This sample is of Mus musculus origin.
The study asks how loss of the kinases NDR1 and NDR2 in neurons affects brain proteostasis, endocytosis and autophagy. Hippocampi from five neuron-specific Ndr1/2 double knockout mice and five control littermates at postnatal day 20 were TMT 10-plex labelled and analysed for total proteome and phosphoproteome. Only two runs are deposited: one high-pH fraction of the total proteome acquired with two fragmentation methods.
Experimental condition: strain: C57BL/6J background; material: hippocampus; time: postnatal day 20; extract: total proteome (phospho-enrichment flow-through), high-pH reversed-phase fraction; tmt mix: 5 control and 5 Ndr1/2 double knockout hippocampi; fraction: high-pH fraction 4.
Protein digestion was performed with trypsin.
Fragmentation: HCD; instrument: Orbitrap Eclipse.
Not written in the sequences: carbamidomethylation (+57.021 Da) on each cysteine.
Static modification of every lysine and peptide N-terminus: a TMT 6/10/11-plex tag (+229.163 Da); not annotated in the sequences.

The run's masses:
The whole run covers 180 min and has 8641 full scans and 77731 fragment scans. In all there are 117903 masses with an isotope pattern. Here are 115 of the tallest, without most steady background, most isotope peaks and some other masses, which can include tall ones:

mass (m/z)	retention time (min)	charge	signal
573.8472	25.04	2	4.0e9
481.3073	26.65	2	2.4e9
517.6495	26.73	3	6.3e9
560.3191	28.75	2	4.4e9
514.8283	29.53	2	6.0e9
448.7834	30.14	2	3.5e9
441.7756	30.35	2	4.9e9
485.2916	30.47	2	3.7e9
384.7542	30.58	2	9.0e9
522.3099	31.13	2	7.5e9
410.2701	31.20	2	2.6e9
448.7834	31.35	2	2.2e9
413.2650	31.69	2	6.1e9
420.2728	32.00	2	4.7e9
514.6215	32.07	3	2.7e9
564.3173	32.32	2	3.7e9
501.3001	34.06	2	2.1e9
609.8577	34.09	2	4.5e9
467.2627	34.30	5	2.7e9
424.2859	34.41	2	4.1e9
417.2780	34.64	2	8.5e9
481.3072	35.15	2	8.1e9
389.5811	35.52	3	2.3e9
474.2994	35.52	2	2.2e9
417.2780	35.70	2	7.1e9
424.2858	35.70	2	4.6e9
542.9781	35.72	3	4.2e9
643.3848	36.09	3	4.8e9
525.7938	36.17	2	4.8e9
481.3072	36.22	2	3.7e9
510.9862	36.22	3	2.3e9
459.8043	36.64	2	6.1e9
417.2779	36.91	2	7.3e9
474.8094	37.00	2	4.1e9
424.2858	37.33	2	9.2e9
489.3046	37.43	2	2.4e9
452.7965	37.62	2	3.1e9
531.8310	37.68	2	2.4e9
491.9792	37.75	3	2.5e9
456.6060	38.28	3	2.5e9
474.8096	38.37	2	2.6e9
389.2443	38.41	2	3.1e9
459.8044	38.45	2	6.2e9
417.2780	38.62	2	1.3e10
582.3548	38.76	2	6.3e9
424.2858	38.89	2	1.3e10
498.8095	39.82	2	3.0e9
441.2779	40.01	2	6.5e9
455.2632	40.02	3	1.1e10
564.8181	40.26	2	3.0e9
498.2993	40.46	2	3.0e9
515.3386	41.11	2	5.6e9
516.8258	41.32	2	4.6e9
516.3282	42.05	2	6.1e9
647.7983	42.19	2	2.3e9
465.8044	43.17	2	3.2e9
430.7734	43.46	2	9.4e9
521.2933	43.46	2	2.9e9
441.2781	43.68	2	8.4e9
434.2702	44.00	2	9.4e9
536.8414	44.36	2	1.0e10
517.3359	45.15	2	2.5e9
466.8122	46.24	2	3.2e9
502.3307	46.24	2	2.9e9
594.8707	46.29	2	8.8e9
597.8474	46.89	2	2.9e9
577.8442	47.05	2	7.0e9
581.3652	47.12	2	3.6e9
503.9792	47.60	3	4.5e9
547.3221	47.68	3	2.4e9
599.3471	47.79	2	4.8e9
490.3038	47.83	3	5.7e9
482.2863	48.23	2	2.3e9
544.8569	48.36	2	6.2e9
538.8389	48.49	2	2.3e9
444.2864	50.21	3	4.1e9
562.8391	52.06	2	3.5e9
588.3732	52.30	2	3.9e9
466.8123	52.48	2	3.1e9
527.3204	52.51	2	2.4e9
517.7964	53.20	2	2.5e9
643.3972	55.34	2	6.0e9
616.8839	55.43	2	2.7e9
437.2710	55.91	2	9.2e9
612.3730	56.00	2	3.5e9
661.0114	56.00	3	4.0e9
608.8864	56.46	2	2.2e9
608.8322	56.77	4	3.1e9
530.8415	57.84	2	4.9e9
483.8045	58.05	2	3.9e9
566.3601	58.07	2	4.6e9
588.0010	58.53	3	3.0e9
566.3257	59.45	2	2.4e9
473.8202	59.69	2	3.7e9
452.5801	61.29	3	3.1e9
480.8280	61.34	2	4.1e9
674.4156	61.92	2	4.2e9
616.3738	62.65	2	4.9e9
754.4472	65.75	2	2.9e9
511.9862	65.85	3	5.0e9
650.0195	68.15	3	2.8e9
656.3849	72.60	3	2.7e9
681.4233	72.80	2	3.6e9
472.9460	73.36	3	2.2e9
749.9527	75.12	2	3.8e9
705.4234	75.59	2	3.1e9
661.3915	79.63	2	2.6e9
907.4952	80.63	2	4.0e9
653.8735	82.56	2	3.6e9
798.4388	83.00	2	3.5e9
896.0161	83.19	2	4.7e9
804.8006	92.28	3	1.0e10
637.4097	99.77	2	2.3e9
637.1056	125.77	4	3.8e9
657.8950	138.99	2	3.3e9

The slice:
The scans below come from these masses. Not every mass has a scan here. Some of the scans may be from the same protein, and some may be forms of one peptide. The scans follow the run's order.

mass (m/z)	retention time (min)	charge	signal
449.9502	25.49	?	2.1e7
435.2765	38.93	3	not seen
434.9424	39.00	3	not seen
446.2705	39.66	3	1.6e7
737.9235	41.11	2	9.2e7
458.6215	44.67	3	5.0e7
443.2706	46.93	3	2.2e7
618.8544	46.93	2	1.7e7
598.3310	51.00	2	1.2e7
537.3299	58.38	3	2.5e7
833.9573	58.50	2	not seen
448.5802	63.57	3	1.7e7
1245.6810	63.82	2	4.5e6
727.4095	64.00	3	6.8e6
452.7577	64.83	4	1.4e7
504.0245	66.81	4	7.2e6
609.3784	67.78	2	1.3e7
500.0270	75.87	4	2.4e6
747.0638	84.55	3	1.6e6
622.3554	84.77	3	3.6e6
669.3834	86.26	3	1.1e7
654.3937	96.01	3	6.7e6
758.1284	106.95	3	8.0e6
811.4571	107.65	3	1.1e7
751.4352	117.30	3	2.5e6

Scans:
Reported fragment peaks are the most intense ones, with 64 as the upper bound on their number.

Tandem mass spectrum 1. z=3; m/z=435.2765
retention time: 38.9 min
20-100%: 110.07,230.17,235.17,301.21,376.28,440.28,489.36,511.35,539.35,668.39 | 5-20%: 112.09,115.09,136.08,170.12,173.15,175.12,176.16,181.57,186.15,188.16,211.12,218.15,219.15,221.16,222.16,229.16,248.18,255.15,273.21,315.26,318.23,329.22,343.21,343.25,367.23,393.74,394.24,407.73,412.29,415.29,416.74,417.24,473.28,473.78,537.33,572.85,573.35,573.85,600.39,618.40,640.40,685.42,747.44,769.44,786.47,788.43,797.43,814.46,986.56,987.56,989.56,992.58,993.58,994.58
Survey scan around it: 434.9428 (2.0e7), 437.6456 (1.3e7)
Putative peptide: ARVEELK picked at isotope +1
Estimated confidence: confident
Alternatives: -
Interpreted peaks: 230.17 is cleaved tag, 376.28 is y1, 440.28 is b2-NH3, 489.36 is y2, 539.35 is b3-NH3, 668.39 is b4-NH3, 301.21 is b1, 229.16 is b2++, 797.43 is b5-NH3, 618.40 is y3, 343.21 is b4++, 407.73 is b5++, 273.21 is a1, 747.44 is y4, 112.09 is immonium R-NH3, 814.46 is b5, 600.39 is y3-H2O, 786.47 is a5, 685.42 is b4

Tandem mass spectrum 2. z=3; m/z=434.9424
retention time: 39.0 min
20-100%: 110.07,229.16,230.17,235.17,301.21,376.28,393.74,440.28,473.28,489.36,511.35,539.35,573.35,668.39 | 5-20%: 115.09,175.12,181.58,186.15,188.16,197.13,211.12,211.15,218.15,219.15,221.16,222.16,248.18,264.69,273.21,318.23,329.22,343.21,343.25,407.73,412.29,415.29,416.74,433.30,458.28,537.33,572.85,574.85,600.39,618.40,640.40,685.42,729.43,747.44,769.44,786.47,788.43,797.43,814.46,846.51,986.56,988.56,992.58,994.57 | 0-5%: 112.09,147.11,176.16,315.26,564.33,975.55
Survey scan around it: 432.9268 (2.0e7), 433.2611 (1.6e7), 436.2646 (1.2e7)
Putative peptide: ARVEELK
Estimated confidence: confident
Alternatives: -
Interpreted peaks: 230.17 is cleaved tag, 376.28 is y1, 440.28 is b2-NH3, 489.36 is y2, 539.35 is b3-NH3, 668.39 is b4-NH3, 301.21 is b1, 229.16 is b2++, 797.43 is b5-NH3, 618.40 is y3, 407.73 is b5++, 343.21 is b4++, 747.44 is y4, 273.21 is a1, 814.46 is b5, 685.42 is b4, 600.39 is y3-H2O, 786.47 is a5, 729.43 is y4-H2O, 846.51 is y5, 112.09 is immonium R-NH3

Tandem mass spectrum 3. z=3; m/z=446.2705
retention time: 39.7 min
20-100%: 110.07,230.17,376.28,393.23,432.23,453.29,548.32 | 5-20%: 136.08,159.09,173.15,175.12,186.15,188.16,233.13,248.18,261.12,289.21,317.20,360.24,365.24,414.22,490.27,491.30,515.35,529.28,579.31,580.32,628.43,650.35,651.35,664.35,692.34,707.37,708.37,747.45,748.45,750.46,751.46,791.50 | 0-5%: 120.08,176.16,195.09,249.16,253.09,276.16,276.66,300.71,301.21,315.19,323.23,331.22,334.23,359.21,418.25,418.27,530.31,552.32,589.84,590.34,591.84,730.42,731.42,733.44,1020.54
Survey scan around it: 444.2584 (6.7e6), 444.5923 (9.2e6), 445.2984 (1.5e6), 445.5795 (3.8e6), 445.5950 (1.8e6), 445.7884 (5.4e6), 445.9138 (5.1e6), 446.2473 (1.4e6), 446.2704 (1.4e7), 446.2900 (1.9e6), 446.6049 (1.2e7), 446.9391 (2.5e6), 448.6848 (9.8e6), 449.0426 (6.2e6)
Putative peptide: SDPYLRK
Estimated confidence: likely
Alternatives: -
Interpreted peaks: 230.17 is cleaved tag, 432.23 is b2, 376.28 is y1, 453.29 is y5++, 317.20 is b1, 136.08 is immonium Y, 628.43 is y3-NH3, 515.35 is y2-NH3, 529.28 is b3, 791.50 is y4-NH3, 692.34 is b4, 289.21 is a1, 664.35 is a4, 414.22 is b2-H2O, 530.31 is PYLR internal, 323.23 is y3++

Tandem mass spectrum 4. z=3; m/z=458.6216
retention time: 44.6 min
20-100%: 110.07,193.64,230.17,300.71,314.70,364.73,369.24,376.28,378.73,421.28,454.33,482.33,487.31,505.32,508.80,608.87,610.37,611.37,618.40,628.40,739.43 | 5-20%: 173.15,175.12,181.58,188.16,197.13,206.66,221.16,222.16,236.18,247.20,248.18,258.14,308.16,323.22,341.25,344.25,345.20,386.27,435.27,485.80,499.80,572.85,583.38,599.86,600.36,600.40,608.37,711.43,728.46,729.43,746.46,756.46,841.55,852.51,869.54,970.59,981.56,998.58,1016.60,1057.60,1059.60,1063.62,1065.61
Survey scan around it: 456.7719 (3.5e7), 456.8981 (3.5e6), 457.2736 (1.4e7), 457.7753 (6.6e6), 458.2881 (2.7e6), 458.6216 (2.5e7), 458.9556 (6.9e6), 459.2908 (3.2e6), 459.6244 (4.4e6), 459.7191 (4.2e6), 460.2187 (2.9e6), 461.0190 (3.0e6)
Putative peptide: RLEQLEK
Estimated confidence: confident
Alternatives: -
Interpreted peaks: 230.17 is cleaved tag, 505.32 is y2, 376.28 is y1, 611.37 is b3-NH3, 482.33 is b2-NH3, 739.43 is b4-NH3, 628.40 is b3, 618.40 is y3, 314.70 is b3++, 378.73 is b4++, 487.31 is y2-H2O, 193.64 is b1++, 756.46 is b4, 841.55 is a5, 499.80 is b6++, 386.27 is b1, 729.43 is y4-NH3, 970.59 is a6, 998.58 is b6, 746.46 is y4, 852.51 is b5-NH3, 435.27 is b5++, 600.40 is a3, 728.46 is a4, 869.54 is b5, 981.56 is b6-NH3

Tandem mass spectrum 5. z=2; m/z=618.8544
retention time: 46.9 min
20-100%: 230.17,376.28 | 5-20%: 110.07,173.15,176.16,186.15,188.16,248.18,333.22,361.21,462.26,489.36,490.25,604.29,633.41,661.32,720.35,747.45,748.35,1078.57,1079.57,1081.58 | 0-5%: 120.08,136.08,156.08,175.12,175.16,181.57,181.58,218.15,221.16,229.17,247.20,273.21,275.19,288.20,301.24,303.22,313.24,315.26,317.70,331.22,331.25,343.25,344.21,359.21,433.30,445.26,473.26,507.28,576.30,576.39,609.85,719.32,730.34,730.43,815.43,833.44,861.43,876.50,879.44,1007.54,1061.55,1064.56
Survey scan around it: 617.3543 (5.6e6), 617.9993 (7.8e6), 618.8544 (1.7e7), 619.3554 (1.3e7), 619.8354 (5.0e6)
Putative peptide: MENGSLK
Estimated confidence: confident
Alternatives: -
Interpreted peaks: 230.17 is cleaved tag, 376.28 is y1, 361.21 is b1, 490.25 is b2, 748.35 is b5, 333.22 is a1, 604.29 is b3, 489.36 is y2, 462.26 is a2, 661.32 is b4, 633.41 is y4, 720.35 is a5, 747.45 is y5, 576.39 is y3, 876.50 is y6, 861.43 is b6, 833.44 is a6, 576.30 is a3, 730.34 is b5-H2O, 609.85 is prec-H2O++, 730.43 is y5-NH3

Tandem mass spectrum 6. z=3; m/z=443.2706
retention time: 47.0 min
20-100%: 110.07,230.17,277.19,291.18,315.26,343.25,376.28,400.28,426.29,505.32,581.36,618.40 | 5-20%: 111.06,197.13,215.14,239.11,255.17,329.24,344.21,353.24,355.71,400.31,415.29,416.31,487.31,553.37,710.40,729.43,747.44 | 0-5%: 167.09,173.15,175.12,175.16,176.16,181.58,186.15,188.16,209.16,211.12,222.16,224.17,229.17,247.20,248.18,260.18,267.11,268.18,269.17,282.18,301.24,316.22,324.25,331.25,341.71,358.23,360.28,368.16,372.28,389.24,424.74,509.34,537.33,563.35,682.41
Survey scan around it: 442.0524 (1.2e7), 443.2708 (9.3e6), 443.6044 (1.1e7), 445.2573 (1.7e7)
Putative peptide: LTHELEK
Estimated confidence: probable
Alternatives: -
Interpreted peaks: 110.07 is immonium H, 230.17 is cleaved tag, 343.25 is b1, 376.28 is y1, 505.32 is y2, 618.40 is y3, 426.29 is b2-H2O, 581.36 is b3, 291.18 is b3++, 315.26 is a1, 416.31 is a2, 553.37 is a3, 487.31 is y2-H2O, 355.71 is b4++, 747.44 is y4, 710.40 is b4, 729.43 is y4-H2O, 239.11 is TH internal, 563.35 is b3-H2O, 282.18 is b3-H2O++, 211.12 is TH-CO internal, 682.41 is a4, 267.11 is HE internal, 368.16 is THE internal

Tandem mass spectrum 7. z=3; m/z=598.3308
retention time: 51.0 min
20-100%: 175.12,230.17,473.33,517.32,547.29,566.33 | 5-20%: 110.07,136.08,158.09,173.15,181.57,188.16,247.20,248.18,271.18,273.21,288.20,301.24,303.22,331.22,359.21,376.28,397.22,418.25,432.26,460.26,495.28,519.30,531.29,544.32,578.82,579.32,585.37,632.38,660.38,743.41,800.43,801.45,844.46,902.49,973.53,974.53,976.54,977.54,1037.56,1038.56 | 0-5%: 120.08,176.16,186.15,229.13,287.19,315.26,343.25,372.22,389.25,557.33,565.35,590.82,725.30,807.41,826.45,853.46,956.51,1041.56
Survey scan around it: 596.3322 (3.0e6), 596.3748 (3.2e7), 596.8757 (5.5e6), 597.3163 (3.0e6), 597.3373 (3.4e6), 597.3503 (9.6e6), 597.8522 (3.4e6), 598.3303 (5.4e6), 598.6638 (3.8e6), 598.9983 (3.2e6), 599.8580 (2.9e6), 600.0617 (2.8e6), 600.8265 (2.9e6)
Putative peptide: unidentified

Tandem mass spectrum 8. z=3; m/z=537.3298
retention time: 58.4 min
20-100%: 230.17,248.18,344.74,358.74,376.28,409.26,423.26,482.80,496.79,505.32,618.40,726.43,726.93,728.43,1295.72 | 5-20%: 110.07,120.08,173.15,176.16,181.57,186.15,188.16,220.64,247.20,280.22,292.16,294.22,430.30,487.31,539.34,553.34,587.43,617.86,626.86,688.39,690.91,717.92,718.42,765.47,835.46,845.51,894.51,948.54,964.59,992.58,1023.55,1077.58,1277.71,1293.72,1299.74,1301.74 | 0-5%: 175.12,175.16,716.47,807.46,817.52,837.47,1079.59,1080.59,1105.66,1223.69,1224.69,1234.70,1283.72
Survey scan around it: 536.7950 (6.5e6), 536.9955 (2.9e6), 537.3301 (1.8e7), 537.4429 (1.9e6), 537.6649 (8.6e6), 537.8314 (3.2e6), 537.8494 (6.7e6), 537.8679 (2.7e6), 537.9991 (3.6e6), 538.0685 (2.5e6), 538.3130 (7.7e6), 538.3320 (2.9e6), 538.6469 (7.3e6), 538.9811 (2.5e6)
Putative peptide: KEEFIEK
Estimated confidence: confident
Alternatives: -
Interpreted peaks: 230.17 is cleaved tag, 423.26 is b3++, 376.28 is y1, 505.32 is y2, 496.79 is b4++, 618.40 is y3, 358.74 is b2++, 765.47 is y4, 992.58 is b4, 553.34 is b5++, 1023.55 is y6, 617.86 is b6++, 845.51 is b3, 894.51 is y5, 964.59 is a4, 120.08 is immonium F, 294.22 is b1++, 487.31 is y2-H2O, 587.43 is b1, 817.52 is a3, 1105.66 is b5, 716.47 is b2, 1234.70 is b6

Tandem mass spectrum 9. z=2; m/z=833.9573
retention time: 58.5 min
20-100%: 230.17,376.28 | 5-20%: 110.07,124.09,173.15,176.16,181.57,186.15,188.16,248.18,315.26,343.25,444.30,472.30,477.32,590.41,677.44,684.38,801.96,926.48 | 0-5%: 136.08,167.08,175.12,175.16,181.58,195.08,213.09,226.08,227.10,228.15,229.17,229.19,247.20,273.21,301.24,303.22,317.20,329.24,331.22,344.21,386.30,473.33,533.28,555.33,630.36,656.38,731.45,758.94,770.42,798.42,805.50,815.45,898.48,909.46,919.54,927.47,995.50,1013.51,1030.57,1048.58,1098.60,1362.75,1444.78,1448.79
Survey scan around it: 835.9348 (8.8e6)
Putative peptide: LEM[+15.9949]ENQSLTK
Estimated confidence: confident
Alternatives: -
Interpreted peaks: 230.17 is cleaved tag, 376.28 is y1, 472.30 is b2, 343.25 is b1, 315.26 is a1, 444.30 is a2, 477.32 is y2, 684.38 is b4-CH4SO, 677.44 is y4, 590.41 is y3, 801.96 is prec-CH4SO++, 926.48 is b6-CH4SO, 1013.51 is b7-CH4SO, 798.42 is b5-CH4SO, 555.33 is b3-CH4SO, 919.54 is y6, 805.50 is y5, 1030.57 is y7-H2O, 1048.58 is y7

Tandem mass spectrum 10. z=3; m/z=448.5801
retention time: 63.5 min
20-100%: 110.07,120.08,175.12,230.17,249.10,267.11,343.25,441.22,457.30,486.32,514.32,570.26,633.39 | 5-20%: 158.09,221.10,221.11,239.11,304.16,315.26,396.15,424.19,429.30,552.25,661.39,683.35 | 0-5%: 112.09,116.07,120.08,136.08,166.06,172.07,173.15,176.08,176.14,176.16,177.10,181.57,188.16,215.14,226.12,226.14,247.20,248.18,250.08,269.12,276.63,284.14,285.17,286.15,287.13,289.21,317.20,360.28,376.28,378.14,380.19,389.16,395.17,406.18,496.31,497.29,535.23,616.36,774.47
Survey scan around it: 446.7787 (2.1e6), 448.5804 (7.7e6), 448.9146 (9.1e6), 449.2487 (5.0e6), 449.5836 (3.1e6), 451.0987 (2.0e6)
Putative peptide: LNGFLEHER
Estimated confidence: confident
Alternatives: -
Interpreted peaks: 120.08 is immonium F, 514.32 is b3, 457.30 is b2, 230.17 is cleaved tag, 343.25 is b1, 110.07 is immonium H, 175.12 is y1, 633.39 is a4, 441.22 is y3, 570.26 is y4, 267.11 is EH internal, 249.10 is EH-H2O internal, 486.32 is a3, 661.39 is b4, 315.26 is a1, 304.16 is y2, 683.35 is y5, 424.19 is y3-NH3, 221.11 is y3++, 552.25 is y4-H2O, 429.30 is a2, 239.11 is EH-CO internal, 158.09 is y1-NH3, 396.15 is EHE internal, 287.13 is y2-NH3, 380.19 is LEH internal, 378.14 is EHE-H2O internal, 276.63 is y4-H2O++, 286.15 is y2-H2O, 774.47 is b5, 112.09 is immonium R-NH3, 172.07 is NG internal, 496.31 is b3-H2O, 497.29 is b3-NH3

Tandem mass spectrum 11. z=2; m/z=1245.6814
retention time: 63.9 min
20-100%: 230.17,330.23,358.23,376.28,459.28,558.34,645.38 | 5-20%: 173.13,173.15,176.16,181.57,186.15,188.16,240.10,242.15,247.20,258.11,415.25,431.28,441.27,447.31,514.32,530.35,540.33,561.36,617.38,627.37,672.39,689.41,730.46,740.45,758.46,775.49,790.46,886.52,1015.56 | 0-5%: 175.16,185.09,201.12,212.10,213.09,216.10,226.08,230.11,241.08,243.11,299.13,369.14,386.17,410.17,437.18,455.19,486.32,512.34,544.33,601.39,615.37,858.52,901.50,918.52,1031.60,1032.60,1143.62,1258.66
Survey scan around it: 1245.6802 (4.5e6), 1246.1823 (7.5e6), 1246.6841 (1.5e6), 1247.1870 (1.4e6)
Putative peptide: QTVSLQEQNTTLQTQNAK
Estimated confidence: confident
Alternatives: -
Interpreted peaks: 230.17 is cleaved tag, 358.23 is b1, 459.28 is b2, 645.38 is b4, 330.23 is a1, 558.34 is b3, 376.28 is y1, 431.28 is a2, 447.31 is y2, 627.37 is b4-H2O, 530.35 is a3, 886.52 is b6, 561.36 is y3, 758.46 is b5, 441.27 is b2-H2O, 1015.56 is b7, 790.46 is y5, 617.38 is a4, 689.41 is y4, 730.46 is a5, 740.45 is b5-H2O, 173.13 is TV-CO internal, 540.33 is b3-H2O, 672.39 is y4-NH3, 258.11 is QE internal, 240.10 is QE-H2O internal, 242.15 is LQ internal, 201.12 is TV internal, 230.11 is QT internal, 212.10 is QT-H2O internal, 858.52 is a6, 1143.62 is b8, 918.52 is y6, 901.50 is y6-NH3, 243.11 is QN internal, 216.10 is NT internal, 1031.60 is y7, 544.33 is y3-NH3, 386.17 is QEQ internal

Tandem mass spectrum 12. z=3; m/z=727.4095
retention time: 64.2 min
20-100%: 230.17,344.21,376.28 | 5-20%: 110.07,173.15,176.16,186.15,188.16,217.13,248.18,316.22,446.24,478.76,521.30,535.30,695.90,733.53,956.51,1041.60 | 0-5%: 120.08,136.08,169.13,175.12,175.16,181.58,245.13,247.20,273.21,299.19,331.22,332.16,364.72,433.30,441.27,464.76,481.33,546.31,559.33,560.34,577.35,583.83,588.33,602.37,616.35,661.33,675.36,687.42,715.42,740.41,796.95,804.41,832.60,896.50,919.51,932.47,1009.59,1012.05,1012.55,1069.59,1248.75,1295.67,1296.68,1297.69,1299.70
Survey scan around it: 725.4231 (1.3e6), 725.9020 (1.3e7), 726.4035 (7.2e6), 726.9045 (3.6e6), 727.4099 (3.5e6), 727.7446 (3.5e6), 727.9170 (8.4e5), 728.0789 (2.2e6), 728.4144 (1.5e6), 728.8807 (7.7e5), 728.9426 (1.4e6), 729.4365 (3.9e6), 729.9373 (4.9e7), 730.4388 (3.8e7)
Putative peptide: NPFSEQGTEEVKK
Estimated confidence: confident
Alternatives: -
Interpreted peaks: 230.17 is cleaved tag, 344.21 is b1, 376.28 is y1, 316.22 is a1, 733.53 is y2, 588.33 is b3, 675.36 is b4, 560.34 is a3, 441.27 is b2, 1248.75 is y7, 715.42 is EEVK internal, 120.08 is immonium F, 804.41 is b5, 332.16 is PFS internal, 832.60 is y3, 932.47 is b6, 796.95 is y10++, 481.33 is y4++

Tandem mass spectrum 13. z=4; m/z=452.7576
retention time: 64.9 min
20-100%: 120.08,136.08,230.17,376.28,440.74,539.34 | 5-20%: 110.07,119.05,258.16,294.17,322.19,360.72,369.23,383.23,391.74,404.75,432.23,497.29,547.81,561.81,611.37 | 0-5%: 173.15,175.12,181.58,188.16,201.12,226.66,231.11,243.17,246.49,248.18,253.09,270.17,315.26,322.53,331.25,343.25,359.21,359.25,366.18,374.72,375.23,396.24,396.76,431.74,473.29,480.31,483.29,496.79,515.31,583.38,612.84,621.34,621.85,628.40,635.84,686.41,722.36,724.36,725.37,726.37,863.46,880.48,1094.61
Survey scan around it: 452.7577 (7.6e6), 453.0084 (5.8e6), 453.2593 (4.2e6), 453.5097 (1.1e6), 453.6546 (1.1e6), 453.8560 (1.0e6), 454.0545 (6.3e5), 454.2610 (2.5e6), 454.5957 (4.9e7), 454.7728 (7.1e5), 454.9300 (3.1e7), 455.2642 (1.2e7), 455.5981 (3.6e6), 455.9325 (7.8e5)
Putative peptide: ERLHDIEFYK
Estimated confidence: confident
Alternatives: -
Interpreted peaks: 440.74 is b5++, 376.28 is y1, 120.08 is immonium F, 136.08 is immonium Y, 539.34 is y2, 230.17 is cleaved tag, 561.81 is b7++, 432.23 is b5-NH3++, 110.07 is immonium H, 383.23 is b4++, 497.29 is b6++, 611.37 is b3-NH3, 294.17 is b5+++, 258.16 is b2++, 374.72 is b4-NH3++, 686.41 is y3, 880.48 is b5, 253.09 is HD internal, 270.17 is y2++, 431.74 is b5-H2O++, 359.21 is b1, 515.31 is b2, 863.46 is b5-NH3, 628.40 is b3, 359.25 is y1-NH3, 366.18 is LHD internal

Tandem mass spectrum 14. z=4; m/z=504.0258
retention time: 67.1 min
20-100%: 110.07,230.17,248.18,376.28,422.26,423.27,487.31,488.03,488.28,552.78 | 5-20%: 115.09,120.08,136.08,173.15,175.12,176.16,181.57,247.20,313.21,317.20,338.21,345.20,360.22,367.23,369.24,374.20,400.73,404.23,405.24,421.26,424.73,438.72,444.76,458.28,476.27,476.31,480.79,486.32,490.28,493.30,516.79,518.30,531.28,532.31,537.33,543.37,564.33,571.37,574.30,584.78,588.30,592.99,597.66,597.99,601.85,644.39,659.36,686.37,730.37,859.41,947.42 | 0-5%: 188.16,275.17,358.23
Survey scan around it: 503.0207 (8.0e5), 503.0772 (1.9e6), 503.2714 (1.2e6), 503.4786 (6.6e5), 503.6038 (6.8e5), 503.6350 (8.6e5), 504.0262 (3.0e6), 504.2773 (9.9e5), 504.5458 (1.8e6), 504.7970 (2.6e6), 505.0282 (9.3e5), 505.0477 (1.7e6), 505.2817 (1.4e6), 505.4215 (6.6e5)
Putative peptide: M[+15.9949]YRDELDALREK
Estimated confidence: confident
Alternatives: -
Interpreted peaks: 230.17 is cleaved tag, 376.28 is y1, 423.27 is y5++, 488.28 is prec-CH4SO++++ iso1, 488.03 is prec-CH4SO++++, 487.31 is y2-H2O, 136.08 is immonium Y, 644.39 is y3-NH3, 480.79 is y6++, 537.33 is y7++, 659.36 is y9++, 601.85 is y8++, 584.78 is b7++, 476.27 is b2-CH4SO

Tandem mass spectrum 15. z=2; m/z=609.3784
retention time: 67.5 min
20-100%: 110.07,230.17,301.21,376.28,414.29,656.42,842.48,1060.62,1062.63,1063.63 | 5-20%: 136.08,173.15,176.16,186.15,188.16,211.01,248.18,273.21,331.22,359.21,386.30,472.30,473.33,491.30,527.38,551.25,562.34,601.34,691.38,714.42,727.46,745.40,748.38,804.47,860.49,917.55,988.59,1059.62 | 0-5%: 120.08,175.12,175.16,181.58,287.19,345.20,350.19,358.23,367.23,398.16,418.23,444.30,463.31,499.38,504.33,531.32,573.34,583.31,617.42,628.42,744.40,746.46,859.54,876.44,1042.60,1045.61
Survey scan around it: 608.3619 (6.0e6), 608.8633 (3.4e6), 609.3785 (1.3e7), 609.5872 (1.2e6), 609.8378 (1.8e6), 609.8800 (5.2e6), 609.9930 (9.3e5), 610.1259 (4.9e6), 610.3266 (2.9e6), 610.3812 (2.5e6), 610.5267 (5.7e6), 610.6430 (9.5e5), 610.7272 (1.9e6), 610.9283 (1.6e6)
Putative peptide: ALLEADK
Estimated confidence: confident
Alternatives: -
Interpreted peaks: 230.17 is cleaved tag, 376.28 is y1, 301.21 is b1, 414.29 is b2, 656.42 is b4, 842.48 is b6, 273.21 is a1, 527.38 is b3, 562.34 is y3, 691.38 is y4, 804.47 is y5, 917.55 is y6, 386.30 is a2, 491.30 is y2, 727.46 is b5, 628.42 is a4, 499.38 is a3

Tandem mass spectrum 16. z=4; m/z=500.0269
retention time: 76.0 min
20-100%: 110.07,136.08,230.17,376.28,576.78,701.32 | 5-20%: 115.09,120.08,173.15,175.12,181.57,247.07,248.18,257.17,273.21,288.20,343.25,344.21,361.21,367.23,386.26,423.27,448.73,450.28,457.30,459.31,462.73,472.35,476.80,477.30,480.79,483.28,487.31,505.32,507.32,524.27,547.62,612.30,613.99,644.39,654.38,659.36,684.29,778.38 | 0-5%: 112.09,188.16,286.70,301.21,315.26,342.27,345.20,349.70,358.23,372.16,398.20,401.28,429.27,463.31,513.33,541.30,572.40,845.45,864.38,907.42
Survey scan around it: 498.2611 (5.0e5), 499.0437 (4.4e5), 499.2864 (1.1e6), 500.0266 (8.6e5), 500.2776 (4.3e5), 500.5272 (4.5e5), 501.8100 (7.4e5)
Against scan 14, this peptide measures about 16.00 Da lighter. Shared peaks include that scan's y1, y5++, y6++ and y9++. Shifted by that mass, divided by the ion's charge: scan 14's b7++ to 576.78.
Putative peptide: MYRDELDALREK
Estimated confidence: confident
Alternatives: -
Interpreted peaks: 230.17 is cleaved tag, 376.28 is y1, 136.08 is immonium Y, 576.78 is b7++, 423.27 is y5++, 505.32 is y2, 487.31 is y2-H2O, 361.21 is b1, 778.38 is b4-NH3, 612.30 is b8++, 480.79 is y6++, 462.73 is b5++, 644.39 is y3-NH3, 524.27 is b2, 659.36 is y9++, 398.20 is b4++, 112.09 is immonium R-NH3, 907.42 is b5-NH3

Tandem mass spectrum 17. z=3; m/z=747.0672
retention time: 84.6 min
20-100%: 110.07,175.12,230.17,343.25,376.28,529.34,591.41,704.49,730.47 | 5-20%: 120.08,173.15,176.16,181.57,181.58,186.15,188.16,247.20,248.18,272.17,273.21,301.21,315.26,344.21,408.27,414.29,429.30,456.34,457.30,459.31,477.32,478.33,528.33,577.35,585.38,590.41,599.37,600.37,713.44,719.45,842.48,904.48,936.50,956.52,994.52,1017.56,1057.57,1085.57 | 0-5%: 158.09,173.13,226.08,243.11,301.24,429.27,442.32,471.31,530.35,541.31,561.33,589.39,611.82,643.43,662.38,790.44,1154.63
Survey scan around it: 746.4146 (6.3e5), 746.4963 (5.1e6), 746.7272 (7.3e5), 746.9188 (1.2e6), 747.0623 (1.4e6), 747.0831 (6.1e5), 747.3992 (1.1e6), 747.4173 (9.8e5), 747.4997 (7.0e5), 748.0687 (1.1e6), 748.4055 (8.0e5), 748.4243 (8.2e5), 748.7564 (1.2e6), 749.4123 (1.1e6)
Putative peptide: ILEQENEHLNQTVSSLR
Estimated confidence: confident
Alternatives: -
Interpreted peaks: 230.17 is cleaved tag, 110.07 is immonium H, 175.12 is y1, 343.25 is b1, 904.48 is y8, 585.38 is b3, 1085.57 is b7, 315.26 is a1, 456.34 is b2, 1017.56 is y9, 956.52 is b6, 842.48 is b5, 713.44 is b4, 1057.57 is a7, 1154.63 is y10, 662.38 is y6, 790.44 is y7, 611.82 is b8++, 158.09 is y1-NH3, 561.33 is y5

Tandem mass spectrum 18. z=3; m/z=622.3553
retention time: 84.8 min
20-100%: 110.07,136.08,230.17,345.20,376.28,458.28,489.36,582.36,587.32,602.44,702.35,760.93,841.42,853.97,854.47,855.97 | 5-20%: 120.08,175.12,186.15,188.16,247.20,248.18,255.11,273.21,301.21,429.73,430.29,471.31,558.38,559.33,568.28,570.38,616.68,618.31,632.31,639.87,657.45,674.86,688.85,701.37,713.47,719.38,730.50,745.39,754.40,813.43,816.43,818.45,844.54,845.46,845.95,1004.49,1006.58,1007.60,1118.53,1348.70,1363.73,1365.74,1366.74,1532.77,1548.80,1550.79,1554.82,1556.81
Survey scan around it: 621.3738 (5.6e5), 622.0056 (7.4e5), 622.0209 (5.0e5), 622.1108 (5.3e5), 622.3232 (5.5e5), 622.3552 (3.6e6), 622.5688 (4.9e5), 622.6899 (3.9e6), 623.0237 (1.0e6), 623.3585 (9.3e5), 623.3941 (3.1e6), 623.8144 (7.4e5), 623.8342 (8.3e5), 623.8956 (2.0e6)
Putative peptide: DLEDRYNQLLK
Estimated confidence: confident
Alternatives: -
Interpreted peaks: 230.17 is cleaved tag, 376.28 is y1, 489.36 is y2, 702.35 is b4, 587.32 is b3, 136.08 is immonium Y, 345.20 is b1, 841.42 is b5-NH3, 760.93 is y10++, 602.44 is y3, 458.28 is b2, 582.36 is y7++, 632.31 is b8++, 639.87 is y8++, 1004.49 is b6-NH3, 430.29 is a2, 688.85 is b9++, 844.54 is y5, 429.73 is b5++, 1118.53 is b7-NH3, 745.39 is b10++, 730.50 is y4, 1007.60 is y6, 559.33 is a3, 713.47 is y4-NH3, 568.28 is b7++, 616.68 is prec-NH3+++

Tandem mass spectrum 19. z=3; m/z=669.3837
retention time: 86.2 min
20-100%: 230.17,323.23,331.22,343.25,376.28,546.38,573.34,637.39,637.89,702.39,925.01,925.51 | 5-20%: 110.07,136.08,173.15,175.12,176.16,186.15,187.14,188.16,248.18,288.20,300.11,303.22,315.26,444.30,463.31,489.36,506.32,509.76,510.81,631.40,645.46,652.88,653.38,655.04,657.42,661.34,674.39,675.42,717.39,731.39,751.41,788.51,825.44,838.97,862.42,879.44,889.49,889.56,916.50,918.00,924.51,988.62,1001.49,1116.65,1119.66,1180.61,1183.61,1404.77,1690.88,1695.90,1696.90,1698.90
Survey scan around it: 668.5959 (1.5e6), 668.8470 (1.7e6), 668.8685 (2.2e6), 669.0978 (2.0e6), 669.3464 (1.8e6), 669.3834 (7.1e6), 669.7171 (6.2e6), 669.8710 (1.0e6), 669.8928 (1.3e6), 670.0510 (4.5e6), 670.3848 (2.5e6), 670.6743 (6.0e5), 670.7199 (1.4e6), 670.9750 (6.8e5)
Putative peptide: TLEECRVTLEGLK
Estimated confidence: confident
Alternatives: -
Interpreted peaks: 230.17 is cleaved tag, 376.28 is y1, 546.38 is y3, 573.34 is b3, 702.39 is b4, 331.22 is b1, 675.42 is y4, 653.38 is y9++ iso1, 1001.49 is b6-NH3, 889.56 is y6, 444.30 is b2, 652.88 is y9++, 303.22 is a1, 788.51 is y5, 509.76 is b6++, 988.62 is y7, 489.36 is y2, 674.39 is a4, 862.42 is b5, 657.42 is y4-H2O

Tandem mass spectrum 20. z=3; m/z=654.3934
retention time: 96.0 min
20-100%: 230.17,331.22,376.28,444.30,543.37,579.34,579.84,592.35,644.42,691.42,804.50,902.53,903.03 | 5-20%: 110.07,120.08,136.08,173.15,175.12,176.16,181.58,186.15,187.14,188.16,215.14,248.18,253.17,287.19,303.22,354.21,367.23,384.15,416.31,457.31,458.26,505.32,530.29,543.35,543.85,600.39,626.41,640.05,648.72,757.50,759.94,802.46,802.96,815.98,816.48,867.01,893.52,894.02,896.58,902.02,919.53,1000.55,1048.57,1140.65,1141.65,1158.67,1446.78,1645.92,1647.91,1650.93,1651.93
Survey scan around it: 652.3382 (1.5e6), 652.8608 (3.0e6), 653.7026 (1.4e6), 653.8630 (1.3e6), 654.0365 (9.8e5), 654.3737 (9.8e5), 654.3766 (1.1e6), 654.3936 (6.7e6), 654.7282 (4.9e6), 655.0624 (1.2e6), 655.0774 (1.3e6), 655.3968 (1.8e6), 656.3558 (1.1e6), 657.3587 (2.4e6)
Putative peptide: TLVTLREDLVSEK
Estimated confidence: confident
Alternatives: -
Interpreted peaks: 230.17 is cleaved tag, 592.35 is y3, 376.28 is y1, 579.84 is b8++ iso1, 579.34 is b8++, 543.37 is b3, 644.42 is b4, 804.50 is y5, 691.42 is y4, 444.30 is b2, 331.22 is b1, 1141.65 is b8-NH3 iso1, 1140.65 is b8-NH3, 505.32 is y2, 303.22 is a1, 816.48 is y12++ iso1, 896.58 is b6-NH3, 187.14 is TL-CO internal, 757.50 is b5, 1048.57 is y7, 457.31 is b6++, 416.31 is a2, 626.41 is b4-H2O, 253.17 is y2++, 215.14 is TL internal, 919.53 is y6, 648.72 is prec-NH3+++, 815.98 is y12++

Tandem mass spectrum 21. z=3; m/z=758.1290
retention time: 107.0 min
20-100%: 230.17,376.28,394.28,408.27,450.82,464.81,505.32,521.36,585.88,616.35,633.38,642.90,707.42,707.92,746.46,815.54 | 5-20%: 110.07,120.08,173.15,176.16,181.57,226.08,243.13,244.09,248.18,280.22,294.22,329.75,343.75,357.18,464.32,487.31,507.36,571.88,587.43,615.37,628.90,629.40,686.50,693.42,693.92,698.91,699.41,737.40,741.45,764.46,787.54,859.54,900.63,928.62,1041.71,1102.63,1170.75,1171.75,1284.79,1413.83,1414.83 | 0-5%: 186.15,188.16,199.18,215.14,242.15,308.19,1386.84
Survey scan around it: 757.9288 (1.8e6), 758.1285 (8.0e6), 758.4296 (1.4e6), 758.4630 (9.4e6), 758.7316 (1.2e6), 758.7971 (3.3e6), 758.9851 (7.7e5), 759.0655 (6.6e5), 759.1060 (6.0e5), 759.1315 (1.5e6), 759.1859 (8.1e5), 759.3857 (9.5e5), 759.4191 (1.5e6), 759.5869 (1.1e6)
Putative peptide: KVEILENEIIQEK
Estimated confidence: confident
Alternatives: -
Interpreted peaks: 408.27 is b3++, 230.17 is cleaved tag, 376.28 is y1, 633.38 is y3, 707.92 is b8++ iso1, 642.90 is b7++, 746.46 is y4, 505.32 is y2, 585.88 is b6++, 464.81 is b4++, 707.42 is b8++, 521.36 is b5++, 815.54 is b3, 928.62 is b4, 587.43 is b1, 859.54 is y5, 244.09 is EN internal, 1414.83 is b8 iso1, 1041.71 is b5, 1413.83 is b8, 294.22 is b1++, 1171.75 is b6 iso1, 1284.79 is b7, 699.41 is b8-NH3++ iso1, 686.50 is b2, 698.91 is b8-NH3++, 1170.75 is b6, 343.75 is b2++, 615.37 is y3-H2O, 226.08 is EN-H2O internal, 787.54 is a3, 900.63 is a4, 357.18 is LEN internal, 1102.63 is y7, 487.31 is y2-H2O, 243.13 is EI internal, 308.19 is y3-H2O++, 242.15 is IQ internal, 215.14 is EI-CO internal

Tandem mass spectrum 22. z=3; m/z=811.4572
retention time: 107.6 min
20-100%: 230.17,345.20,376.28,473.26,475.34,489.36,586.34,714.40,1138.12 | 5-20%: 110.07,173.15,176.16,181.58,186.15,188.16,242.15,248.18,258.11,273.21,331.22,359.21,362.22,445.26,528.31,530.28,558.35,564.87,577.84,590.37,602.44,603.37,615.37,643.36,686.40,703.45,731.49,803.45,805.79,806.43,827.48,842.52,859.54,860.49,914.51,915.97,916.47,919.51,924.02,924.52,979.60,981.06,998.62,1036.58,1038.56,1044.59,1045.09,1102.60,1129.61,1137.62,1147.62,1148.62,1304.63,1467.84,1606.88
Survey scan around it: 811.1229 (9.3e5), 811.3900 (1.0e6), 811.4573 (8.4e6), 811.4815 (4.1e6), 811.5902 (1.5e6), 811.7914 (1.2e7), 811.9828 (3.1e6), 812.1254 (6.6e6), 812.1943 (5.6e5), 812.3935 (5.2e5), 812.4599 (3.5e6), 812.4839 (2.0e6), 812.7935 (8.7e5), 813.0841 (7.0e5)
Putative peptide: DQLQLSCTELRQELLK
Estimated confidence: confident
Alternatives: -
Interpreted peaks: 230.17 is cleaved tag, 376.28 is y1, 473.26 is b2, 714.40 is b4, 345.20 is b1, 586.34 is b3, 489.36 is y2, 564.87 is y7++, 602.44 is y3, 827.48 is b5, 445.26 is a2, 558.35 is a3, 859.54 is y5, 1045.09 is y15++ iso1, 914.51 is b6, 731.49 is y4, 1304.63 is b9, 686.40 is a4, 998.62 is y6-NH3, 924.52 is y13++ iso1, 916.47 is b13++ iso1, 805.79 is prec-NH3+++, 842.52 is y5-NH3, 242.15 is QL internal, 1044.59 is y15++, 803.45 is y11++, 924.02 is y13++, 915.97 is b13++, 258.11 is QE internal

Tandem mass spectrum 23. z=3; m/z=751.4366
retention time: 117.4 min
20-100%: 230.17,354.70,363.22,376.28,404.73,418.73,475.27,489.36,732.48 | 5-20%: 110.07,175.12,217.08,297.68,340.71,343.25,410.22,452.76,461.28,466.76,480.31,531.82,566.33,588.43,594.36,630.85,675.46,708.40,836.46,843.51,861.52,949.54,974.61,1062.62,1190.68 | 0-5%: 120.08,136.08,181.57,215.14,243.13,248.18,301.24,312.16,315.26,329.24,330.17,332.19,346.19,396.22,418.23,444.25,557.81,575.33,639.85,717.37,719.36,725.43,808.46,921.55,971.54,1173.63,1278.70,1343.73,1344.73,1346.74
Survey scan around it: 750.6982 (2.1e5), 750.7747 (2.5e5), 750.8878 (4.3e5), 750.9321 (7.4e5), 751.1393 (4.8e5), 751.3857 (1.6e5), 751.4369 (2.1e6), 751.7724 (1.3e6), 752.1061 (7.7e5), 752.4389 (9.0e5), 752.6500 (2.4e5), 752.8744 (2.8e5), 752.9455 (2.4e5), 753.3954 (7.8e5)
Putative peptide: LHNNQLISELEGSVIK
Estimated confidence: confident
Alternatives: -
Interpreted peaks: 418.73 is b5++, 376.28 is y1, 489.36 is y2, 475.27 is b6++, 230.17 is cleaved tag, 354.70 is b4++, 732.48 is y5, 836.46 is b5, 861.52 is y6, 410.22 is b5-NH3++, 949.54 is b6, 708.40 is b4, 480.31 is b2, 588.43 is y3, 566.33 is b8-H2O++, 675.46 is y4, 297.68 is b3++, 110.07 is immonium H, 343.25 is b1, 531.82 is b7++, 594.36 is b3, 1190.68 is y9, 466.76 is b6-NH3++, 1062.62 is b7, 974.61 is y7, 630.85 is b9-H2O++, 843.51 is y6-H2O, 217.08 is SE internal, 808.46 is a5, 243.13 is EL internal, 921.55 is a6, 575.33 is b8++, 215.14 is EL-CO internal, 315.26 is a1, 346.19 is b4-NH3++, 330.17 is ISE internal, 1278.70 is b9, 639.85 is b9++, 312.16 is ISE-H2O internal

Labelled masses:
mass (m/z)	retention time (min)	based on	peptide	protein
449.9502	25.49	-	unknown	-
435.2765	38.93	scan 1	ARVEELK picked at isotope +1	Ccdc88a
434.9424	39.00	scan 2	ARVEELK	Ccdc88a
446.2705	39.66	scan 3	SDPYLRK (uncertain)	Specc1, if the peptide is right
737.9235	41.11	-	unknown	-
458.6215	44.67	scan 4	RLEQLEK	Ccdc88a
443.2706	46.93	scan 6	LTHELEK	Ccdc88a
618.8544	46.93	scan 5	MENGSLK	Specc1
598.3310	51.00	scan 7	unknown	-
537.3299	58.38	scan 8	KEEFIEK	Ccdc88a
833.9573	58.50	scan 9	LEM[+15.9949]ENQSLTK	Ccdc88a
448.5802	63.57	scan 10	LNGFLEHER	Specc1
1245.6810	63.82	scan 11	QTVSLQEQNTTLQTQNAK	Ccdc88a
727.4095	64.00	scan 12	NPFSEQGTEEVKK	Ccdc88a
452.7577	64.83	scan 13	ERLHDIEFYK	Ccdc88a
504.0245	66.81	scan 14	M[+15.9949]YRDELDALREK	Ccdc88a
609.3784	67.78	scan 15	ALLEADK	Specc1
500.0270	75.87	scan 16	MYRDELDALREK	Ccdc88a
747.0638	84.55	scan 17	ILEQENEHLNQTVSSLR	Ccdc88a
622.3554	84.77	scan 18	DLEDRYNQLLK	Ccdc88a
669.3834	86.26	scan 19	TLEECRVTLEGLK	Specc1
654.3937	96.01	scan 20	TLVTLREDLVSEK	Ccdc88a
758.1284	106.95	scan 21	KVEILENEIIQEK	Ccdc88a
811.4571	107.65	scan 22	DQLQLSCTELRQELLK	Specc1
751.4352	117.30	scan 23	LHNNQLISELEGSVIK	Specc1

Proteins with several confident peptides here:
- Scans 1, 2, 4, 6, 8, 9, 11, 12, 13, 14, 16, 17, 18, 20 and 21: 13 peptides of Girdin (Ccdc88a, Q5SNZ0). These scans cover residues 111-123, 138-144, 307-318, 334-350, 465-474, 506-518, 555-571, 809-815, 903-915, 928-934, 1089-1106 and 1197-1207 of its 1873 residues.
- Scans 5, 10, 15, 19, 22 and 23: 6 peptides of Cytospin-B (Specc1, Q5SXY1). These scans cover residues 518-526, 535-561, 592-607 and 680-695 of its 1067 residues. Scan 3 may belong here too.